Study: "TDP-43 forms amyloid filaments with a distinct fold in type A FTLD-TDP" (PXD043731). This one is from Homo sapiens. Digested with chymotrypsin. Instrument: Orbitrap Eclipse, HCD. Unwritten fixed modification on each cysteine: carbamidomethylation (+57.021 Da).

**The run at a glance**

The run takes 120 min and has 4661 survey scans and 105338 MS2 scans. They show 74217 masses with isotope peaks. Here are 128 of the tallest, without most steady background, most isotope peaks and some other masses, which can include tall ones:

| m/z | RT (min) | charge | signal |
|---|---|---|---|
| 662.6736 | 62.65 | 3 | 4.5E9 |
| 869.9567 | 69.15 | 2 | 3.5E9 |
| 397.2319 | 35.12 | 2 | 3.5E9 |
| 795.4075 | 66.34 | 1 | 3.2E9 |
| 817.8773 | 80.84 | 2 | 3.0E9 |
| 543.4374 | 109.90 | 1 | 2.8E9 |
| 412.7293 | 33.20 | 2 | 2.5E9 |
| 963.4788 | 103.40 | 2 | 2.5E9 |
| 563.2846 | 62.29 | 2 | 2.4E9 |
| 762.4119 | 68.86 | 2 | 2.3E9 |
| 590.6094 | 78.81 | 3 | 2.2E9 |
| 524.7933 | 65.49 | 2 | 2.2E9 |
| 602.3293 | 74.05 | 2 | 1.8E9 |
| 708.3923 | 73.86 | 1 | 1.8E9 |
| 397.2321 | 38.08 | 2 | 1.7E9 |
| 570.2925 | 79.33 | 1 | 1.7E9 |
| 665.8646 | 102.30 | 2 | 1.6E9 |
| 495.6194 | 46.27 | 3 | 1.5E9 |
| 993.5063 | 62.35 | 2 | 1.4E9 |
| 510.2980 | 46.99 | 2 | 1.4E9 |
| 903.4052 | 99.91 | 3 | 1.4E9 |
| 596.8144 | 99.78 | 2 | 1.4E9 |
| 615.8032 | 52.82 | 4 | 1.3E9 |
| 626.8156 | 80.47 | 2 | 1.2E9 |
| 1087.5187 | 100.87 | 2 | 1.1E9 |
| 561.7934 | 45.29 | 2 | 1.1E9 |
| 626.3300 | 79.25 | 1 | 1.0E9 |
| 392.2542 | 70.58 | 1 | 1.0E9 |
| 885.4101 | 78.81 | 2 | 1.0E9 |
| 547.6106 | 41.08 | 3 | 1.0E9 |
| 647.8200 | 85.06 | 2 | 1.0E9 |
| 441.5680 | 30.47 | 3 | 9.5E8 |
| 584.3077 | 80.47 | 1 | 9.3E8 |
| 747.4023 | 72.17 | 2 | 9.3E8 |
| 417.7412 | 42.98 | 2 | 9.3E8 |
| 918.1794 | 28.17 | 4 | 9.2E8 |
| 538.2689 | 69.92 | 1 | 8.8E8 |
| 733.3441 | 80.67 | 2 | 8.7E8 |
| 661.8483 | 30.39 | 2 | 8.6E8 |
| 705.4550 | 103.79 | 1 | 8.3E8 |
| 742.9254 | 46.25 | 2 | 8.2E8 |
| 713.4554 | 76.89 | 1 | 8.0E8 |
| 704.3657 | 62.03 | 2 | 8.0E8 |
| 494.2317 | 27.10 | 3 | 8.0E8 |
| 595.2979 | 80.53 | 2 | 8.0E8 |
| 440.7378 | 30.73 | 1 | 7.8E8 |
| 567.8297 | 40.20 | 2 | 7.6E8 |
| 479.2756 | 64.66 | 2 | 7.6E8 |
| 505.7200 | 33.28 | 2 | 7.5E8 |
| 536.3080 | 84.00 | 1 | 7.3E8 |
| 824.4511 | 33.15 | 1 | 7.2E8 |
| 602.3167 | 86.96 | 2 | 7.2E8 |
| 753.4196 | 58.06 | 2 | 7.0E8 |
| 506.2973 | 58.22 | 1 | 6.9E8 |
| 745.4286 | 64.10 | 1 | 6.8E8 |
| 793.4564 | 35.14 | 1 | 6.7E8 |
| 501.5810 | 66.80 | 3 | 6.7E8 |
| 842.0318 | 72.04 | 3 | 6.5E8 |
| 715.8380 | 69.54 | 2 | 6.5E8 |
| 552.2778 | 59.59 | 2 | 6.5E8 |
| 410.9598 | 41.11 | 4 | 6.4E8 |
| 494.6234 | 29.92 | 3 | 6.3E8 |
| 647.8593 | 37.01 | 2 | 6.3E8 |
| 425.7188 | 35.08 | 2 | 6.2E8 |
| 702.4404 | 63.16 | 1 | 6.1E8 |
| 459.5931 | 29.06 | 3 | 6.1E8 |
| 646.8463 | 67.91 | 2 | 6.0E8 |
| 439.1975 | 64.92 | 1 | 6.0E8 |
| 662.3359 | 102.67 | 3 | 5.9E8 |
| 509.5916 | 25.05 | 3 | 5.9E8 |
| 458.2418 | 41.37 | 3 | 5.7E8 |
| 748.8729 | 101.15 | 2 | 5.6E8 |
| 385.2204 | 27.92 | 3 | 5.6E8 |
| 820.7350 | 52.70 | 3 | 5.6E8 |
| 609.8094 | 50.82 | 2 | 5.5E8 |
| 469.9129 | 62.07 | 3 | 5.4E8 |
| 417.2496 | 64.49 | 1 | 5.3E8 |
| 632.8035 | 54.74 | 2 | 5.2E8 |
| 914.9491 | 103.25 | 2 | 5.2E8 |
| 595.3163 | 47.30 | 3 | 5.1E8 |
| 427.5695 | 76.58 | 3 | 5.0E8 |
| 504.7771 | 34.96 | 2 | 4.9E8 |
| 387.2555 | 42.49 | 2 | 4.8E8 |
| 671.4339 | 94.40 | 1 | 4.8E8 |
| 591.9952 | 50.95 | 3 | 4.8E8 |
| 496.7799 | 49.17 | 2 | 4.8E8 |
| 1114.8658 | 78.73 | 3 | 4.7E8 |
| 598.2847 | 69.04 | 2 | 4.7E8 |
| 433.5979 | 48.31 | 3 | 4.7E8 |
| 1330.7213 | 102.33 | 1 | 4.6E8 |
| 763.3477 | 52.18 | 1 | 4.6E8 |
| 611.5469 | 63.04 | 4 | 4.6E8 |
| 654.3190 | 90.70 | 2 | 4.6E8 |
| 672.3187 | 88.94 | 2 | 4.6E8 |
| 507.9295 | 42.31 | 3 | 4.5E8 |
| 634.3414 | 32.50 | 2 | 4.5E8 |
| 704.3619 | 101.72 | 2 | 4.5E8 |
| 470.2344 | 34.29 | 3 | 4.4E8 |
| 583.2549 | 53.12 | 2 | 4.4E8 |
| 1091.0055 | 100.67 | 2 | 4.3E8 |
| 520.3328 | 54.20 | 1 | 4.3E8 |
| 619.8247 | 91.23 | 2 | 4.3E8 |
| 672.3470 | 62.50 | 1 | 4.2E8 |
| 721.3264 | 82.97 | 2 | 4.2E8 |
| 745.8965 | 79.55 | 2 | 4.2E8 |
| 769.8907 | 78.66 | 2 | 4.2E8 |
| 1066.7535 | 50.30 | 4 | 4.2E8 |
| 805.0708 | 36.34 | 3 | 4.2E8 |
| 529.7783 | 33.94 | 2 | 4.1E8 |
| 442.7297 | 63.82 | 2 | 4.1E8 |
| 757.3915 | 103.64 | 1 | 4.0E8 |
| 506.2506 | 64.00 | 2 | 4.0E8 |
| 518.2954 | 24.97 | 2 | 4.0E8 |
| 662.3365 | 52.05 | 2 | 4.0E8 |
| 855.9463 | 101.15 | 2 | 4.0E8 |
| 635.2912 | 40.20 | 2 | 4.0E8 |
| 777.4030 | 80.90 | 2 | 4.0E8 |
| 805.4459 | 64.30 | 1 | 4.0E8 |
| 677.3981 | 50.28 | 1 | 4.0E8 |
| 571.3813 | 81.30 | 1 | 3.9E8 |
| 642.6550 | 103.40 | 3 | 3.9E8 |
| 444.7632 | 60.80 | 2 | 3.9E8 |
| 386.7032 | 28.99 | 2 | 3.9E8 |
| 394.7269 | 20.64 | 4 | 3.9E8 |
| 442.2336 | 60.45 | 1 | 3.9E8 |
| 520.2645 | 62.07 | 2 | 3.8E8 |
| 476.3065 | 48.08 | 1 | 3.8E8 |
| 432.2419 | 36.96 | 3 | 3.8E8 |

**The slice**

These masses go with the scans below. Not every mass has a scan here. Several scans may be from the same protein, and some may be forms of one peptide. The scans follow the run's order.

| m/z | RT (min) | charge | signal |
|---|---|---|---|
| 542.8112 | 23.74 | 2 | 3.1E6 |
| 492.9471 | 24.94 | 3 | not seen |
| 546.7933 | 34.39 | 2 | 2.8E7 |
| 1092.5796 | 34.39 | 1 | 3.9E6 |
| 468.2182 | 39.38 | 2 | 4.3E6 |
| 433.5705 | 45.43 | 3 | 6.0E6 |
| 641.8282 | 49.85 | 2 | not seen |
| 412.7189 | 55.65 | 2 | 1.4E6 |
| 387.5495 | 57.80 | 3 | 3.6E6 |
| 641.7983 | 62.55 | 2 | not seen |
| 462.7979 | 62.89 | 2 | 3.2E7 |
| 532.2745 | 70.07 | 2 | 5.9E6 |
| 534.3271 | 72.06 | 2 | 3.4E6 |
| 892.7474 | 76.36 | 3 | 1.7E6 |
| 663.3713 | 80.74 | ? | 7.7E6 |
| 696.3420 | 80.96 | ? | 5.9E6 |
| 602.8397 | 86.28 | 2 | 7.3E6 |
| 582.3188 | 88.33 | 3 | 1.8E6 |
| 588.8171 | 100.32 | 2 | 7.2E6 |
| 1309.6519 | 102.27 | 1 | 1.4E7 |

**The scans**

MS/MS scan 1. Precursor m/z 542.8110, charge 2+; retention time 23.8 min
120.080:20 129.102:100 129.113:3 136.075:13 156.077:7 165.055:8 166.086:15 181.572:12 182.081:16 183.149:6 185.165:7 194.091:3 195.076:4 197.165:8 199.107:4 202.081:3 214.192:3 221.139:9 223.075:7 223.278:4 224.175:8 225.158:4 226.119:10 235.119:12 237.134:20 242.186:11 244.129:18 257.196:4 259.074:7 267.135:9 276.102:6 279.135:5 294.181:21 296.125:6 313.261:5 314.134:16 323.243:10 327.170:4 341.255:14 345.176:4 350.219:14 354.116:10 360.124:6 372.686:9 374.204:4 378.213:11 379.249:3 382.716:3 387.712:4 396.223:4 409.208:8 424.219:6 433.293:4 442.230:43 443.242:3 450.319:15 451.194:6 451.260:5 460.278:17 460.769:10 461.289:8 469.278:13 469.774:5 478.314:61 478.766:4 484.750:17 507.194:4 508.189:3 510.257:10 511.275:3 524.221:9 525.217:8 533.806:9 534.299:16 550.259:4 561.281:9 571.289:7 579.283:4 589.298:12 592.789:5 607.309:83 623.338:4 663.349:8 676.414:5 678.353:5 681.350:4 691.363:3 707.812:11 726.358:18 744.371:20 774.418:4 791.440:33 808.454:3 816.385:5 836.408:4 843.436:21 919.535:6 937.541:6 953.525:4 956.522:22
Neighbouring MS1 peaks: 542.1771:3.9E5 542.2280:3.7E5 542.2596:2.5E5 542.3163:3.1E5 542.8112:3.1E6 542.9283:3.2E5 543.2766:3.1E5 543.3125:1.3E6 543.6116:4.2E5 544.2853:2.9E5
Peptide candidates:
#1 KLVHPTDKF (confidence 99%)
Source protein: Cytoplasmic FMR1-interacting protein 2 (CYFIP2, Q96F07)
Peak annotations: imm(F) at 120.080, y(1) at 166.086, internal-PT at 199.107, a(2) at 214.192, b(2)-18 at 224.175, b(2)-17 at 225.158, internal-HP at 235.119, internal-VH at 237.134, b(2) at 242.186, internal-DK at 244.129, y(2) at 294.181, internal-PTD-18 at 296.125, a(3) at 313.261, internal-PTD at 314.134, b(3)-18 at 323.243, b(3) at 341.255, internal-TDK at 345.176, internal-LVH at 350.219, y(6)^2 at 372.686, b(7)-17^2 at 387.712, b(7)^2 at 396.223, y(3) at 409.208, internal-PTDK at 442.230, a(4) at 450.319, internal-HPTD at 451.194, b(8)^2 at 460.278, b(4)-17 at 461.289, b(4) at 478.314, y(8)^2 at 478.766, y(4) at 510.257, p-18^2 at 533.806, p-17^2 at 534.299, y(5)-18 at 589.298, y(5) at 607.309, b(6) at 676.414, y(6)-18 at 726.358, y(6) at 744.371, b(7)-17 at 774.418, b(7) at 791.440, y(7) at 843.436, b(8) at 919.535, y(8) at 956.522

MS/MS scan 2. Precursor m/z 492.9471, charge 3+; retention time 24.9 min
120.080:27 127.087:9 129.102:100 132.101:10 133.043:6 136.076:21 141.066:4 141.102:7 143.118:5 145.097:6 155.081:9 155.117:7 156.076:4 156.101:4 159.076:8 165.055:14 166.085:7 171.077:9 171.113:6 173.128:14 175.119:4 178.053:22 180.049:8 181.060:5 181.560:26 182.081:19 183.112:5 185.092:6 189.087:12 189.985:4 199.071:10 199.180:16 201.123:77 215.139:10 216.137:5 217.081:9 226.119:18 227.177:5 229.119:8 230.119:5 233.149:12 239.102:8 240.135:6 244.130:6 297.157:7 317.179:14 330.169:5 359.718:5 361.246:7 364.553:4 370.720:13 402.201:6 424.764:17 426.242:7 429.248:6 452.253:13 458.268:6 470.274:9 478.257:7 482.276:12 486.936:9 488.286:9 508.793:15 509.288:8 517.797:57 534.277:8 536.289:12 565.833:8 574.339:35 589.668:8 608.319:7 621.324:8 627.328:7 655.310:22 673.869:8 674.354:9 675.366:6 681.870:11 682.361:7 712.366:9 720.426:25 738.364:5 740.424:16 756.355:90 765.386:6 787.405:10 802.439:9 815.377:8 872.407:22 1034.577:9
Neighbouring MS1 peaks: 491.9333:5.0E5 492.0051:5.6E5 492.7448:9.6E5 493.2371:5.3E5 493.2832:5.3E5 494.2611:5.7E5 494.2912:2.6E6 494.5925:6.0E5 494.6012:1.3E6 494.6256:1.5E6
Peptide candidates:
#1 ESLIADKSGSKKTL (confidence 99%)
Source protein: Cytoplasmic FMR1-interacting protein 2 (CYFIP2, Q96F07) (or a close relative)
Peak annotations: y(1) at 132.101, a(2) at 189.087, b(2)-18 at 199.071, y(2)-18 at 215.139, b(2) at 217.081, y(2) at 233.149, b(3) at 330.169, y(3) at 361.246, internal-ADKS at 402.201, y(8)^2 at 424.764, y(9)^2 at 482.276, p-18^3 at 486.936, y(10)-18^2 at 508.793, y(10)-17^2 at 509.288, y(10)^2 at 517.797, y(11)-17^2 at 565.833, y(11)^2 at 574.339, y(7) at 720.426, y(10) at 1034.577

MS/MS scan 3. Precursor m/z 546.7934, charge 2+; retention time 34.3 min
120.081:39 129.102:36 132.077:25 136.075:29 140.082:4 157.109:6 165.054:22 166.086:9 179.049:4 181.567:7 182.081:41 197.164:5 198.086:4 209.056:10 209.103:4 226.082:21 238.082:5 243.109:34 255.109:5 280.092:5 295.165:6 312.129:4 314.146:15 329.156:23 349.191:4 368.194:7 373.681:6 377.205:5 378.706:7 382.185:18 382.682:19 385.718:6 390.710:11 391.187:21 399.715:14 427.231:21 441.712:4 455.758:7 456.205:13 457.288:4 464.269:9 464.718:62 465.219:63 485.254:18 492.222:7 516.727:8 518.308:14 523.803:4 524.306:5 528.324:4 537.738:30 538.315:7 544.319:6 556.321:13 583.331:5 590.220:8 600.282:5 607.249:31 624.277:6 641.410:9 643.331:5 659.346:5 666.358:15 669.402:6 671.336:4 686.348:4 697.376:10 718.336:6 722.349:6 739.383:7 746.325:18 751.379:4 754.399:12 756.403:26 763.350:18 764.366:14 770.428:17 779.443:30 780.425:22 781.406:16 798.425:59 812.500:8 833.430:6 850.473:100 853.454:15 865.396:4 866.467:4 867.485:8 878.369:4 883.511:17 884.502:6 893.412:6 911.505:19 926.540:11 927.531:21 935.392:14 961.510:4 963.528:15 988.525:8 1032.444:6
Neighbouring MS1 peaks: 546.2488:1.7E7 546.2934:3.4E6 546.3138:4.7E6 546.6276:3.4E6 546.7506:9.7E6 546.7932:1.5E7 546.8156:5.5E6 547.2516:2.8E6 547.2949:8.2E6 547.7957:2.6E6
Peptide candidates:
#1 NQAIRNTIY (confidence 99%)
Source protein: Cytoplasmic FMR1-interacting protein 2 (CYFIP2, Q96F07)
Peak annotations: imm(Y) at 136.075, y(1) at 182.081, b(2)-17 at 226.082, b(2) at 243.109, y(2) at 295.165, b(3) at 314.146, b(6)^2 at 349.191, b(7)-18^2 at 390.710, b(7)^2 at 399.715, b(4) at 427.231, b(5) at 583.331, y(5) at 666.358, b(6) at 697.376, a(7) at 770.428, y(6) at 779.443, b(7) at 798.425, y(7) at 850.473, a(8) at 883.511, b(8) at 911.505, y(8)-17 at 961.510
Probable co-eluting peptide: RGDYDRFY (2+), giving b(3) at 329.156, y(3) at 485.254, b(4) at 492.222, y(4) at 600.282, b(5) at 607.249, b(6) at 763.350, y(6) at 878.369, y(7) at 935.392

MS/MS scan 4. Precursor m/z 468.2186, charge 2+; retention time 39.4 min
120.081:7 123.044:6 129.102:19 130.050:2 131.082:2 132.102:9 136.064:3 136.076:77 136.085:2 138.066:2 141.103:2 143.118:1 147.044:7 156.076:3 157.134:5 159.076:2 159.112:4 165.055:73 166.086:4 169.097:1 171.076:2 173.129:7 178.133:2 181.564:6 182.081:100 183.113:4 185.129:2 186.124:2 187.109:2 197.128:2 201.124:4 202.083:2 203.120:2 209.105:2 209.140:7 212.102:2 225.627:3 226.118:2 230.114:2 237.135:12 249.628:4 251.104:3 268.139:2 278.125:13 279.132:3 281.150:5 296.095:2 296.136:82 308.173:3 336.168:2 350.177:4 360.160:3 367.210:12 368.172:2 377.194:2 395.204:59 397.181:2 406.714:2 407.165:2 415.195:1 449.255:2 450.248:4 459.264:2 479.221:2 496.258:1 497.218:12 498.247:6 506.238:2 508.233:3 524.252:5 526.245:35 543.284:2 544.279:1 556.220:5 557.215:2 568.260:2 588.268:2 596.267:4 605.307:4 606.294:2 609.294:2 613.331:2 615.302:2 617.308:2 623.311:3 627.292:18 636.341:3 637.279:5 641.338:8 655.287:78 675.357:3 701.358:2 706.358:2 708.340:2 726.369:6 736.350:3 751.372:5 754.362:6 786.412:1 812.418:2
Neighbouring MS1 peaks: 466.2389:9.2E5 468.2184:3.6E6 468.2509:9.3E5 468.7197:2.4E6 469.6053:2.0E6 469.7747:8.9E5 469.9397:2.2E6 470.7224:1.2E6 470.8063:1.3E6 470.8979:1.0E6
Peptide candidates:
#1 SAHVMEVY (confidence 99%)
Source protein: Cytoplasmic FMR1-interacting protein 2 (CYFIP2, Q96F07) (or a close relative)
Peak annotations: a(2) at 131.082, imm(Y) at 136.076, b(2) at 159.076, y(1) at 182.081, internal-AH at 209.105, internal-HV-28 at 209.140, internal-HV at 237.135, a(3) at 268.139, b(3)-18 at 278.125, y(2) at 281.150, b(3) at 296.136, internal-AHV at 308.173, internal-VME at 360.160, a(4) at 367.210, internal-HVM at 368.172, b(4)-18 at 377.194, b(4) at 395.204, internal-HVME at 497.218, a(5) at 498.247, b(5)-18 at 508.233, b(5) at 526.245, a(6) at 627.292, b(6)-18 at 637.279, b(6) at 655.287, b(7)-18 at 736.350, b(7) at 754.362

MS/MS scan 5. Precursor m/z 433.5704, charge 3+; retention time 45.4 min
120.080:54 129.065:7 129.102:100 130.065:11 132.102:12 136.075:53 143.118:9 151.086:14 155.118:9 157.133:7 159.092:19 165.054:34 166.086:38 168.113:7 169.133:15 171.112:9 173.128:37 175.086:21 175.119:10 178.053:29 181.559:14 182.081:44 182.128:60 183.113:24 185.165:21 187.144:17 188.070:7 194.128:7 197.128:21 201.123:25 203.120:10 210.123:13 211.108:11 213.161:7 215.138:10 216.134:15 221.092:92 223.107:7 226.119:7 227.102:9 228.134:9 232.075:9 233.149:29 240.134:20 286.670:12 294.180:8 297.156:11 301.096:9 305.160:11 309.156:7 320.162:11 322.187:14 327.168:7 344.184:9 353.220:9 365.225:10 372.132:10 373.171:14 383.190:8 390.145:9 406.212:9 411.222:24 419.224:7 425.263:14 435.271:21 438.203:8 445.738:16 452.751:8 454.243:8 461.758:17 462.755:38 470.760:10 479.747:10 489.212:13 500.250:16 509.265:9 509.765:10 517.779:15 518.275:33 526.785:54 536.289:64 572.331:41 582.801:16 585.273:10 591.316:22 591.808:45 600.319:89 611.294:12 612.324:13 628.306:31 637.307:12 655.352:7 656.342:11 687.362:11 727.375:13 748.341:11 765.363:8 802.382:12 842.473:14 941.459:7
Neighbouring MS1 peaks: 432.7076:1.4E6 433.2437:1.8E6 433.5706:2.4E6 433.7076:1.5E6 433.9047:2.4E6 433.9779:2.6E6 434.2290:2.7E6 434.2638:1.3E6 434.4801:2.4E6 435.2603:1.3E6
Peptide candidates:
#1 VQIRDDHIRF (confidence 99%)
Source protein: Cytoplasmic FMR1-interacting protein 2 (CYFIP2, Q96F07)
Peak annotations: imm(F) at 120.080, y(1) at 166.086, b(2)-18 at 210.123, b(2)-17 at 211.108, b(2) at 228.134, y(4)^2 at 286.670, y(2)-17 at 305.160, y(2) at 322.187, y(5)^2 at 344.184, y(3) at 435.271, y(7)^2 at 479.747, internal-IRDD at 500.250, y(8)^2 at 536.289, y(4) at 572.331, y(9)-18^2 at 591.316, y(9)-17^2 at 591.808, y(9)^2 at 600.319, y(5) at 687.362, b(6) at 727.375, y(6) at 802.382, y(7)-17 at 941.459

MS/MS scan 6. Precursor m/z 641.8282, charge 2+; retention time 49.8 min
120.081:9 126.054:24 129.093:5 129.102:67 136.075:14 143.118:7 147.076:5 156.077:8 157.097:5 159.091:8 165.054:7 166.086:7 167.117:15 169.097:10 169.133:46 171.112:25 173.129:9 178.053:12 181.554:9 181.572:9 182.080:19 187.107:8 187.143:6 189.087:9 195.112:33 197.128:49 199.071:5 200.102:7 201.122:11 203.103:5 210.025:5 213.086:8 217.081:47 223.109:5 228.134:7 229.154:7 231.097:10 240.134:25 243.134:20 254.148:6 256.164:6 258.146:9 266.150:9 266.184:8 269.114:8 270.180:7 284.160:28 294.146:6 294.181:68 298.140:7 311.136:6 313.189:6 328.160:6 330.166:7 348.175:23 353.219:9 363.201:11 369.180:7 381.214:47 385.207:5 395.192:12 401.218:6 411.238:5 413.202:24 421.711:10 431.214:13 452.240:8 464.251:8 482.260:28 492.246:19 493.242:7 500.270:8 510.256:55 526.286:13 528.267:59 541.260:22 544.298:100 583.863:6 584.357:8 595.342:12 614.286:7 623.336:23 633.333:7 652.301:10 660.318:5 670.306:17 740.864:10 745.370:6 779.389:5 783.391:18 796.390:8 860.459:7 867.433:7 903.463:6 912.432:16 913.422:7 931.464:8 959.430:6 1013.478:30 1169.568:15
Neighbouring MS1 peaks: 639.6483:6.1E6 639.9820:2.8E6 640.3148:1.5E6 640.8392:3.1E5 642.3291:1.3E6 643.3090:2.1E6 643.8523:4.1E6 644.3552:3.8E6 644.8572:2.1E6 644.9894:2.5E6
Peptide candidates:
#1 IGVTEIEKGSSY (confidence 99%)
Source protein: 1-acyl-sn-glycerol-3-phosphate acyltransferase gamma (AGPAT3, Q9NRZ7)
Peak annotations: imm(Y) at 136.075, a(2) at 143.118, b(2) at 171.112, y(1) at 182.080, y(2) at 269.114, b(3) at 270.180, b(4)-18 at 353.219, b(5)-18 at 482.260, b(5) at 500.270, y(5) at 541.260, b(6)-18 at 595.342, y(6)-18 at 652.301, y(6) at 670.306, y(7) at 783.391, y(8) at 912.432, y(9) at 1013.478, y(11) at 1169.568

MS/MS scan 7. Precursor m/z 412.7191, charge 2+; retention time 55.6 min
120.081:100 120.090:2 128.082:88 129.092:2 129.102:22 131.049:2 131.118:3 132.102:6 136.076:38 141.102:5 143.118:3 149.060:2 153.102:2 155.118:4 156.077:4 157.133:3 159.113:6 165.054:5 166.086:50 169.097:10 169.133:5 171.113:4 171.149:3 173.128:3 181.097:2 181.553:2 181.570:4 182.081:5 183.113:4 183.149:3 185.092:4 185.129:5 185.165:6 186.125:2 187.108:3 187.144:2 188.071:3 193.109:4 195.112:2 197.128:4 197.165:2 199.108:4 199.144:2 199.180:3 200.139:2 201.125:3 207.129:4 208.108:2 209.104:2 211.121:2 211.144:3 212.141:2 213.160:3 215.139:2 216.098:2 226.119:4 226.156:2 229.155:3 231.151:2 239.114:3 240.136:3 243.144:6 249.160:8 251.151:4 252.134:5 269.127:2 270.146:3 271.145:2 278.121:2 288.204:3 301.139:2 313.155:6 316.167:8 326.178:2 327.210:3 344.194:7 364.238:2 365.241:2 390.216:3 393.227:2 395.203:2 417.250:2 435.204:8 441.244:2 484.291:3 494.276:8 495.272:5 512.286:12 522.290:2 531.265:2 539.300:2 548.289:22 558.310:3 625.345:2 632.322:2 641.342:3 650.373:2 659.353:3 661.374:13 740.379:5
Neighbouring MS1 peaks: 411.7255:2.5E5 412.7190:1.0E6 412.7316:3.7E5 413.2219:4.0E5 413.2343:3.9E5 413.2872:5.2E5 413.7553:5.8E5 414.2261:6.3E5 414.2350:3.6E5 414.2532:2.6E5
Peptide candidates:
#1 KNTPAFF (confidence 95%)
Source protein: Annexin A11 (ANXA11, P50995)
Peak annotations: imm(F) at 120.081, y(1) at 166.086, b(2)-17 at 226.119, b(2) at 243.144, internal-TPA-18 at 252.134, internal-TPA at 270.146, y(2) at 313.155, internal-PAF at 316.167, b(3)-18 at 326.178, b(3) at 344.194, b(4) at 441.244, a(5) at 484.291, b(5)-18 at 494.276, b(5) at 512.286, b(6)-18 at 641.342, b(6) at 659.353

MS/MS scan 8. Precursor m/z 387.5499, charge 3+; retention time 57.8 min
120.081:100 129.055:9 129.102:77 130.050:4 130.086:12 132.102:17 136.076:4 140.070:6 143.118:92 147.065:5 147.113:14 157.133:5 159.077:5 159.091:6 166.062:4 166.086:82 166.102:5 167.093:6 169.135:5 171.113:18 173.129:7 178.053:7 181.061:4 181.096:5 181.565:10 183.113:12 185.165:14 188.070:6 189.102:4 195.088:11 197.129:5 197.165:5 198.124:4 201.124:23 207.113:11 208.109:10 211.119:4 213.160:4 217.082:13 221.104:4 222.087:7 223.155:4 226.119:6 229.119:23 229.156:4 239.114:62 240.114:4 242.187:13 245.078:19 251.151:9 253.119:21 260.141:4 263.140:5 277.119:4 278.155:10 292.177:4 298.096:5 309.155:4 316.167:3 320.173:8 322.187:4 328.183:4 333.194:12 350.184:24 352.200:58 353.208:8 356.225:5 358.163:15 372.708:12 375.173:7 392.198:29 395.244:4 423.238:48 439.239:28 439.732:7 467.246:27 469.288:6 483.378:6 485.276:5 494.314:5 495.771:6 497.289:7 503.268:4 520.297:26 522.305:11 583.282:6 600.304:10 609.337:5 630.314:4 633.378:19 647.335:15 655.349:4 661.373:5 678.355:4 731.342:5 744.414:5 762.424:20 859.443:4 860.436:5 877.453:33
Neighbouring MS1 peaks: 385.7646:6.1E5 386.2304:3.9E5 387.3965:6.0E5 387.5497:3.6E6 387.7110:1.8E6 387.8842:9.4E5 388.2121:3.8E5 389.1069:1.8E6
Peptide candidates:
#1 AVLDELKNMK (confidence 99%)
Source protein: Cytoplasmic FMR1-interacting protein 2 (CYFIP2, Q96F07) (or a close relative)
Peak annotations: y(1)-18 at 129.102, y(1)-17 at 130.086, a(2) at 143.118, y(1) at 147.113, b(2) at 171.113, y(2) at 278.155, internal-LDE at 358.163, y(6)-18^2 at 372.708, y(3)-17 at 375.173, y(3) at 392.198, internal-ELKN at 485.276, y(8)^2 at 495.771, y(4)-17 at 503.268, y(4) at 520.297, y(5) at 633.378, y(6)-18 at 744.414, y(6) at 762.424, y(7)-18 at 859.443, y(7)-17 at 860.436, y(7) at 877.453

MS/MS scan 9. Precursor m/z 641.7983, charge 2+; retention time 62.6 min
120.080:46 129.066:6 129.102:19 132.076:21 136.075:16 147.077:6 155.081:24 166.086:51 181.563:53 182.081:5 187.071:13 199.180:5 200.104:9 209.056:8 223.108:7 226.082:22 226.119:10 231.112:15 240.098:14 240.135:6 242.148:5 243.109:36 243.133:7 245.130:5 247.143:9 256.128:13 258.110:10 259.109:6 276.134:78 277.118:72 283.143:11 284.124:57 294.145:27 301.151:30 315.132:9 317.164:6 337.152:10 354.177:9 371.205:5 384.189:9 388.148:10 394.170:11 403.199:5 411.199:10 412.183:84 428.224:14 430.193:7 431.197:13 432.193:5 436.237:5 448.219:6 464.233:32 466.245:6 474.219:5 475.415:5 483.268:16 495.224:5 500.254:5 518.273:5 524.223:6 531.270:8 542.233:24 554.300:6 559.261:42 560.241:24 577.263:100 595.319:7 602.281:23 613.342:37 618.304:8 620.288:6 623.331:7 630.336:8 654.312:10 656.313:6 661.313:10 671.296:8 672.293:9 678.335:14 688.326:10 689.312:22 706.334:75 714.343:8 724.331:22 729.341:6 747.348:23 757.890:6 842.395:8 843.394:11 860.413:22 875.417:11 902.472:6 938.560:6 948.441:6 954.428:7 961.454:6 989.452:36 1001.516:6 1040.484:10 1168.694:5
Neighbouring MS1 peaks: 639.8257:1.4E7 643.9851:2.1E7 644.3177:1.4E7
Peptide candidates:
#1 NQKGMFPGEQF (confidence 99%)
Source protein: 1-acyl-sn-glycerol-3-phosphate acyltransferase gamma (AGPAT3, Q9NRZ7)
Peak annotations: imm(F) at 120.080, internal-PG at 155.081, y(1) at 166.086, internal-GE at 187.071, b(2)-17 at 226.082, internal-EQ-18 at 240.098, b(2) at 243.109, internal-FP at 245.130, internal-EQ at 258.110, y(2)-18 at 276.134, y(2)-17 at 277.118, internal-PGE at 284.124, y(2) at 294.145, internal-GEQ at 315.132, internal-KGM at 317.164, b(3)-17 at 354.177, b(3) at 371.205, b(4)-17 at 411.199, internal-PGEQ at 412.183, b(4) at 428.224, internal-KGMF at 464.233, b(9)^2 at 495.224, a(5) at 531.270, b(5)-17 at 542.233, b(5) at 559.261, y(5)-17 at 560.241, y(5) at 577.263, a(6) at 678.335, b(6)-18 at 688.326, b(6)-17 at 689.312, b(6) at 706.334, y(6) at 724.331, b(8)-18 at 842.395, b(8) at 860.413, a(9) at 961.454, b(9) at 989.452, y(9) at 1040.484

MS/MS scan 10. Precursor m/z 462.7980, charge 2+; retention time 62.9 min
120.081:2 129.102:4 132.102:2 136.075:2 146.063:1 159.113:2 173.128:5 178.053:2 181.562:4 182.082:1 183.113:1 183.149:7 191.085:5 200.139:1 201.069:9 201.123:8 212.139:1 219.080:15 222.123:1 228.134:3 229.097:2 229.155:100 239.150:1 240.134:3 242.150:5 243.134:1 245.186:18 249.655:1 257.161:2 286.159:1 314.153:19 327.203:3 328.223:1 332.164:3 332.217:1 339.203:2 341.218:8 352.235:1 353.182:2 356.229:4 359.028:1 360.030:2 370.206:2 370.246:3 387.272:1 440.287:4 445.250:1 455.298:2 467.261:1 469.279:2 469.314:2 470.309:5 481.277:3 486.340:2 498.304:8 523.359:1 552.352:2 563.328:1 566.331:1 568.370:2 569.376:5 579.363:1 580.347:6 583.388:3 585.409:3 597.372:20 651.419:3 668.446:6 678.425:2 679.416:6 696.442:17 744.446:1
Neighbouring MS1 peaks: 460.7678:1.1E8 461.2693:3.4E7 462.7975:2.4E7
Peptide candidates:
#1 KQLQVVPL (confidence 99%)
Source protein: Cytoplasmic FMR1-interacting protein 2 (CYFIP2, Q96F07) (or a close relative)
Peak annotations: y(1) at 132.102, internal-QV-28 at 200.139, internal-QV at 228.134, y(2) at 229.155, b(2)-18 at 239.150, b(2)-17 at 240.134, internal-QL at 242.150, b(4)^2 at 249.655, b(2) at 257.161, internal-QVV at 327.203, y(3) at 328.223, internal-LQV at 341.218, b(3)-18 at 352.235, internal-QLQ at 370.206, b(3) at 370.246, internal-LQVV at 440.287, internal-QLQV at 469.279, a(4) at 470.309, b(4)-17 at 481.277, b(4) at 498.304, a(5) at 569.376, b(5)-18 at 579.363, b(5)-17 at 580.347, b(5) at 597.372, a(6) at 668.446, b(6)-18 at 678.425, b(6)-17 at 679.416, b(6) at 696.442

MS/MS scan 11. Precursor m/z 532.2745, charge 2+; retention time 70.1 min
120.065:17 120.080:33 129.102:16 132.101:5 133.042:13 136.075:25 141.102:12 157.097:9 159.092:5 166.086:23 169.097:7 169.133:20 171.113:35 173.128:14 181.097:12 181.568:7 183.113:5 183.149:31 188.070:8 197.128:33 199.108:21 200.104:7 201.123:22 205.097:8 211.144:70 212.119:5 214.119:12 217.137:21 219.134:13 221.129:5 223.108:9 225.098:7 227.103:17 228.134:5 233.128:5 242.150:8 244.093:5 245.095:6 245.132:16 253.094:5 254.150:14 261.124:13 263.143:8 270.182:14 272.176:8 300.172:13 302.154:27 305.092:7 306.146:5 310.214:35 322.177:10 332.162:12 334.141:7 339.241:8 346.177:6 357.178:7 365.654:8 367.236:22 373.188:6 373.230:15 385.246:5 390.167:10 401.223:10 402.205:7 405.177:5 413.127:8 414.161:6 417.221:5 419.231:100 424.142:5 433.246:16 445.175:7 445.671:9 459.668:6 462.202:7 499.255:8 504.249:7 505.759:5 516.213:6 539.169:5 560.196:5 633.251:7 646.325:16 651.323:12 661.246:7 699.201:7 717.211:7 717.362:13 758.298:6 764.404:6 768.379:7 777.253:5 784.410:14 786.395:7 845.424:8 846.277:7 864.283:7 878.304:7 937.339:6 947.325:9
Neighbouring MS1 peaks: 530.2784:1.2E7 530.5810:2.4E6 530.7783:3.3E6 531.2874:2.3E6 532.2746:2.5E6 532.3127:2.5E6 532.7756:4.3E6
Peptide candidates:
#1 AALQDFAQVT (confidence 85%)
Source protein: Cytoplasmic FMR1-interacting protein 2 (CYFIP2, Q96F07)
Peak annotations: y(1) at 120.065, imm(F) at 120.080, y(2)-18 at 201.123, y(2) at 219.134, b(5) at 499.255, b(6) at 646.325, b(7) at 717.362, b(8) at 845.424

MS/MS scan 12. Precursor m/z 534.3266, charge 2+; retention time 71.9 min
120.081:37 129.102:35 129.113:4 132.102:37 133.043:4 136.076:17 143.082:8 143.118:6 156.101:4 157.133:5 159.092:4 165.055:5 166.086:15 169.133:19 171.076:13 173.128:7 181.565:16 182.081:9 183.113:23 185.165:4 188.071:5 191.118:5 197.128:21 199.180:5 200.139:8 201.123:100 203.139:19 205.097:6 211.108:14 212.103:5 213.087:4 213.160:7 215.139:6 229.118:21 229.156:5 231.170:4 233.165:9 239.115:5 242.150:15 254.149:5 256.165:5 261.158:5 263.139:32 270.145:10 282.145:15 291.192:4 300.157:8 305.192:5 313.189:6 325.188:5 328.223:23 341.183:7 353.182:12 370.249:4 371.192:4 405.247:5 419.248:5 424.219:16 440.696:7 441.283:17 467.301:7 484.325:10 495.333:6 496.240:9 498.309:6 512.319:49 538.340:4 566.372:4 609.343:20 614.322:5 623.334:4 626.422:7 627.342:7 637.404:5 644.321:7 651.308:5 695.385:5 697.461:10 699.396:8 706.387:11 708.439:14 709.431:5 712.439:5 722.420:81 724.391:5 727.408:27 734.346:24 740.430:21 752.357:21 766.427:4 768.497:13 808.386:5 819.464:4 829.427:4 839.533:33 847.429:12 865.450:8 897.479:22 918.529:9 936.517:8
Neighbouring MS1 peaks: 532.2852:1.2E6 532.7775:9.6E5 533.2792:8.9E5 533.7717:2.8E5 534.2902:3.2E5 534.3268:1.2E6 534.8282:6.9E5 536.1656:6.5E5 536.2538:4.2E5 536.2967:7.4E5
Peptide candidates:
#1 EVAAAKGLPVL (confidence 99%)
Source protein: 1-acyl-sn-glycerol-3-phosphate acyltransferase gamma (AGPAT3, Q9NRZ7)
Peak annotations: y(1) at 132.102, a(2) at 201.123, b(2)-18 at 211.108, y(2)-18 at 213.160, b(2) at 229.118, y(2) at 231.170, internal-VAA at 242.150, b(3)-18 at 282.145, b(3) at 300.157, internal-VAAA at 313.189, y(3) at 328.223, b(4)-18 at 353.182, b(4) at 371.192, b(9)^2 at 419.248, b(5)-18 at 424.219, y(6) at 626.422, b(7) at 627.342, y(7) at 697.461, a(8) at 712.439, b(8)-18 at 722.420, b(8) at 740.430, y(8) at 768.497, b(9)-18 at 819.464, y(9) at 839.533

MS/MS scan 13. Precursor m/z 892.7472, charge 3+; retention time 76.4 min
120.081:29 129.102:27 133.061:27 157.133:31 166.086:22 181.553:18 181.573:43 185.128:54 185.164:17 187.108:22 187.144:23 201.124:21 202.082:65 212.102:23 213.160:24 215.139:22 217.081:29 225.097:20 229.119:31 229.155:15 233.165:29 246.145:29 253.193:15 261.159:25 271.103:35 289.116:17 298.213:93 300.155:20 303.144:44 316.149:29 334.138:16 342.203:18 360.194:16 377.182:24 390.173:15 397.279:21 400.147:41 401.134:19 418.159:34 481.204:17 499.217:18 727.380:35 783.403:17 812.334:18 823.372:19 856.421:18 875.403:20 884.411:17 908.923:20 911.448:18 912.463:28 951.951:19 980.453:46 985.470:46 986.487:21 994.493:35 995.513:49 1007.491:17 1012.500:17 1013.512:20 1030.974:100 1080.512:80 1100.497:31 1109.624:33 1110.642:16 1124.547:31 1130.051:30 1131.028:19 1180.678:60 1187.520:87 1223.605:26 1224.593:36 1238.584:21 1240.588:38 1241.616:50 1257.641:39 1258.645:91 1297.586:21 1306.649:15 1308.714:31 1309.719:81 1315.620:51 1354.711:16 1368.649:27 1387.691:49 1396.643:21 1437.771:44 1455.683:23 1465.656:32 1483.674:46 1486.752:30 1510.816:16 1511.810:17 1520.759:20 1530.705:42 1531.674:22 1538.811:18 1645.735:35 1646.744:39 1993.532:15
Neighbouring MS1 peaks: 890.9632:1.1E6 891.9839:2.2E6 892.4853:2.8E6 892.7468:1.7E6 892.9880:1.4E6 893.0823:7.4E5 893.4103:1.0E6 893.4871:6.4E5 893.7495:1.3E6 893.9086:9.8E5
Peptide candidates:
#1 SNSEVVTGSGLDSQKSDEEYRELF (confidence 99%)
Source protein: Cytoplasmic FMR1-interacting protein 2 (CYFIP2, Q96F07)
Peak annotations: imm(F) at 120.081, y(1) at 166.086, b(2) at 202.082, y(2)-18 at 261.159, b(3)-18 at 271.103, b(3) at 289.116, internal-SEV at 316.149, b(4)-18 at 400.147, b(4)-17 at 401.134, b(4) at 418.159, b(5)-18 at 499.217, y(5) at 727.380, y(13)^2 at 823.372, y(6) at 856.421, y(16)^2 at 951.951, y(17)^2 at 980.453, y(7) at 985.470, y(18)^2 at 1030.974, y(19)^2 at 1080.512, y(8) at 1100.497, y(20)^2 at 1130.051, y(9) at 1187.520, y(10) at 1315.620, y(12) at 1530.705, y(13) at 1645.735, y(13)+i at 1646.744

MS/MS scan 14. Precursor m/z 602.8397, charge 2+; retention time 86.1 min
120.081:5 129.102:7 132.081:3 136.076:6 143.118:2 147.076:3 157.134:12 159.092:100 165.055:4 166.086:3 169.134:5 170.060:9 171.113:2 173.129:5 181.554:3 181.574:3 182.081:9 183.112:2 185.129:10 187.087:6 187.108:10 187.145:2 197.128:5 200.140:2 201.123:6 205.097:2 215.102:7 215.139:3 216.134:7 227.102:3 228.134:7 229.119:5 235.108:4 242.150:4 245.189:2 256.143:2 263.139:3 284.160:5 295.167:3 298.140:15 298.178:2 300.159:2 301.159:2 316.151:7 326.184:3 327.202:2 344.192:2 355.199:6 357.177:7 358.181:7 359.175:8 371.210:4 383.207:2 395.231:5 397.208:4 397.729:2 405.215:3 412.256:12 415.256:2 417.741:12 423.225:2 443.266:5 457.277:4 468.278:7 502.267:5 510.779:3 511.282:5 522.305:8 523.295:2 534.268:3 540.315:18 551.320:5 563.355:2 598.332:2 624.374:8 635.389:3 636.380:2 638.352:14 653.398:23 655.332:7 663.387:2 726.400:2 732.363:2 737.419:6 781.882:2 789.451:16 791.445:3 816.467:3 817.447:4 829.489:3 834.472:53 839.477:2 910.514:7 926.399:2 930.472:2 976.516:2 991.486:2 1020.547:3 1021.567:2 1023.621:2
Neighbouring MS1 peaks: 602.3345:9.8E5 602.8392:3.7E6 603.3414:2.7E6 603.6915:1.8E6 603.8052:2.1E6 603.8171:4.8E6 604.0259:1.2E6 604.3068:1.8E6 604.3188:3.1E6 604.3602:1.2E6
Peptide candidates:
#1 ALWPVSKQLY (confidence 99%)
Source protein: 1-acyl-sn-glycerol-3-phosphate acyltransferase gamma (AGPAT3, Q9NRZ7)
Peak annotations: imm(Y) at 136.076, a(2) at 157.134, imm(W) at 159.092, internal-PV-28 at 169.134, y(1) at 182.081, b(2) at 185.129, internal-VS at 187.108, internal-PV at 197.128, internal-SK at 216.134, internal-QL at 242.150, internal-PVS at 284.160, y(2) at 295.167, internal-SKQ-18 at 326.184, internal-SKQ at 344.192, b(3) at 371.210, internal-WPV at 383.207, y(3)-18 at 405.215, internal-PVSK at 412.256, y(7)^2 at 417.741, y(3) at 423.225, internal-SKQL at 457.277, y(8)-17^2 at 502.267, y(8)^2 at 510.779, internal-PVSKQ at 540.315, y(4) at 551.320, y(5) at 638.352, internal-PVSKQL at 653.398, y(6) at 737.419, y(7)-18 at 816.467, y(7)-17 at 817.447, y(7) at 834.472, b(8) at 910.514, y(8) at 1020.547

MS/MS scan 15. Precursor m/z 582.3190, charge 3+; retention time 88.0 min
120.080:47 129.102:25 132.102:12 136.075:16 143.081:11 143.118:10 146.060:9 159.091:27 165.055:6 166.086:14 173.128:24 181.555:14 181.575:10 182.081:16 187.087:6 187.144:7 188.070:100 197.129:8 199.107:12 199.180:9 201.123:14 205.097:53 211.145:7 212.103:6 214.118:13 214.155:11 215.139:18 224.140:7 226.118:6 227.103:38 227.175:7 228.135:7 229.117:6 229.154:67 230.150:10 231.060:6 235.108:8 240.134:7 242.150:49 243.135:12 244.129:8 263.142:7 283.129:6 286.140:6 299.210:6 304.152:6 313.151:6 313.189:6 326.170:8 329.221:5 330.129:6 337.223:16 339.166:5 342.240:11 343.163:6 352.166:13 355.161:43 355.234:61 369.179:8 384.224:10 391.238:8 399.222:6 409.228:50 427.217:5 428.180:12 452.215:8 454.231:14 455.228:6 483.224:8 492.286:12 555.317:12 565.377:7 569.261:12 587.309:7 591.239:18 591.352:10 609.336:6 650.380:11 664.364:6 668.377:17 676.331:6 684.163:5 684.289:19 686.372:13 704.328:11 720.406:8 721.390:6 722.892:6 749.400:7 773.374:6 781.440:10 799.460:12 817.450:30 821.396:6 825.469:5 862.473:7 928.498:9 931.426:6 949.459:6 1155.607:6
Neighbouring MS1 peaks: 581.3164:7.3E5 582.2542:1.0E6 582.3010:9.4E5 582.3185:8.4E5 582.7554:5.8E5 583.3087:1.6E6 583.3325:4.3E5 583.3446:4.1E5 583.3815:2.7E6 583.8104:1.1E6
Peptide candidates:
#1 EKTVEVLEPEVTKLM (confidence 90%)
Source protein: Cytoplasmic FMR1-interacting protein 2 (CYFIP2, Q96F07) (or a close relative)
Peak annotations: a(2) at 230.150, b(2)-18 at 240.134, y(2) at 263.142, y(3) at 391.238, y(7)^2 at 409.228, y(4) at 492.286, b(5) at 587.309, y(5) at 591.352, b(6) at 686.372, y(6) at 720.406, b(7)-18 at 781.440, b(7) at 799.460, y(7) at 817.450, b(8) at 928.498

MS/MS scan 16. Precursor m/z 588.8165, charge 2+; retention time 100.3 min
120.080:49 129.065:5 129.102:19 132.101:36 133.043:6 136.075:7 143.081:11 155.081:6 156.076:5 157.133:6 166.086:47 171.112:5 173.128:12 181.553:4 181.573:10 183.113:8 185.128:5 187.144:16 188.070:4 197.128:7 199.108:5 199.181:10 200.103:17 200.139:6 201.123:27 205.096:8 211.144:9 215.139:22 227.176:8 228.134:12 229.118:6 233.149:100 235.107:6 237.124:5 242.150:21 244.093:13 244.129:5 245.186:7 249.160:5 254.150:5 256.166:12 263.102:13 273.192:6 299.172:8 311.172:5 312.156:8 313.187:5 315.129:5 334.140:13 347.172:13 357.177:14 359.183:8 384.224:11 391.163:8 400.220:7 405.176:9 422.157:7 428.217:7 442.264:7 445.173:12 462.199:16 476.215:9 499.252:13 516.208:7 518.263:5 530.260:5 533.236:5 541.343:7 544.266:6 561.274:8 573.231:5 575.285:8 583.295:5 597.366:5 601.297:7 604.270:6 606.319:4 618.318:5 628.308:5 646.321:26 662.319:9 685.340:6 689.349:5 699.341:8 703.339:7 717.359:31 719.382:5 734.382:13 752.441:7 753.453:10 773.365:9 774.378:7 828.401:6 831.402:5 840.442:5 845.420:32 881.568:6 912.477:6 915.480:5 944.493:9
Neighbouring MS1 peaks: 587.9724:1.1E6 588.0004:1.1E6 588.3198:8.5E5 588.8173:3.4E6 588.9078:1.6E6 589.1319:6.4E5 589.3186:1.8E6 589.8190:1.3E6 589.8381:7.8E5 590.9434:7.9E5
Against scan 11, this peptide measures about 113.08 Da heavier. The peaks in common include that scan's b(5), b(6), b(7) and b(8). Shifted by that mass: that scan's y(1) to 233.149 (y(2) here).
Peptide candidates:
#1 AALQDFAQVTL (confidence 99%)
Source protein: Cytoplasmic FMR1-interacting protein 2 (CYFIP2, Q96F07)
Peak annotations: imm(F) at 120.080, y(1) at 132.101, b(2) at 143.081, y(2)-18 at 215.139, y(2) at 233.149, b(3) at 256.166, internal-AQV at 299.172, internal-ALQ at 313.187, internal-DFA at 334.140, internal-FAQ at 347.172, internal-LQD at 357.177, b(4) at 384.224, internal-QDF at 391.163, internal-AQVT at 400.220, internal-ALQD at 428.217, y(4)-18 at 442.264, internal-QDFA at 462.199, b(5) at 499.252, b(6)-18 at 628.308, b(6) at 646.321, b(7)-18 at 699.341, b(7) at 717.359, b(8)-17 at 828.401, b(8) at 845.420, b(9) at 944.493

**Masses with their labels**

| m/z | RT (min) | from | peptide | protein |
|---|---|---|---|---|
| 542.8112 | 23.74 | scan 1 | KLVHPTDKF | CYFIP2 |
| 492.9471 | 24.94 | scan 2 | ESLIADKSGSKKTL | CYFIP2 (or a close relative) |
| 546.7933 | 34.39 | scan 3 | NQAIRNTIY | CYFIP2 |
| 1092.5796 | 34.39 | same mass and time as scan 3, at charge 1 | NQAIRNTIY | CYFIP2 |
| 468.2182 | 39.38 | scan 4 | SAHVMEVY | CYFIP2 (or a close relative) |
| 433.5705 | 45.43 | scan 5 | VQIRDDHIRF | CYFIP2 |
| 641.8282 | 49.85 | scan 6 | IGVTEIEKGSSY | AGPAT3 |
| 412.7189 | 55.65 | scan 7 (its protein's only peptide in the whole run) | KNTPAFF | ANXA11 (rests on one peptide) |
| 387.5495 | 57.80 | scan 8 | AVLDELKNMK | CYFIP2 (or a close relative) |
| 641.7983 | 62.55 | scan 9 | NQKGMFPGEQF | AGPAT3 |
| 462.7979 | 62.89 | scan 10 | KQLQVVPL | CYFIP2 (or a close relative) |
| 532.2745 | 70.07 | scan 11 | AALQDFAQVT | CYFIP2 |
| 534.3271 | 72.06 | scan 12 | EVAAAKGLPVL | AGPAT3 |
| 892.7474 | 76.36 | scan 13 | SNSEVVTGSGLDSQKSDEEYRELF | CYFIP2 |
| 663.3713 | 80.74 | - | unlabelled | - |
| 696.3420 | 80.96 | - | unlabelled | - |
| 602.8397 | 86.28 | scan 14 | ALWPVSKQLY | AGPAT3 |
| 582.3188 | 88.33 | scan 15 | EKTVEVLEPEVTKLM | CYFIP2 (or a close relative) |
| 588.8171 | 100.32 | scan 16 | AALQDFAQVTL | CYFIP2 |
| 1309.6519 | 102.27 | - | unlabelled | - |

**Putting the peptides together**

- Scans 1, 2, 3, 4, 5, 8, 10, 11, 13, 15 and 16: 11 peptides of Cytoplasmic FMR1-interacting protein 2 (CYFIP2, Q96F07). These scans cover residues 109-123, 169-178, 300-307, 350-359, 367-390, 404-411, 414-422, 472-491 and 591-604 of its 1278 residues. 5 of the peptides could also come from a close relative.
- Scans 6, 9, 12 and 14: 4 peptides of 1-acyl-sn-glycerol-3-phosphate acyltransferase gamma (AGPAT3, Q9NRZ7). These scans cover residues 37-46, 190-200, 289-299 and 356-367 of its 376 residues.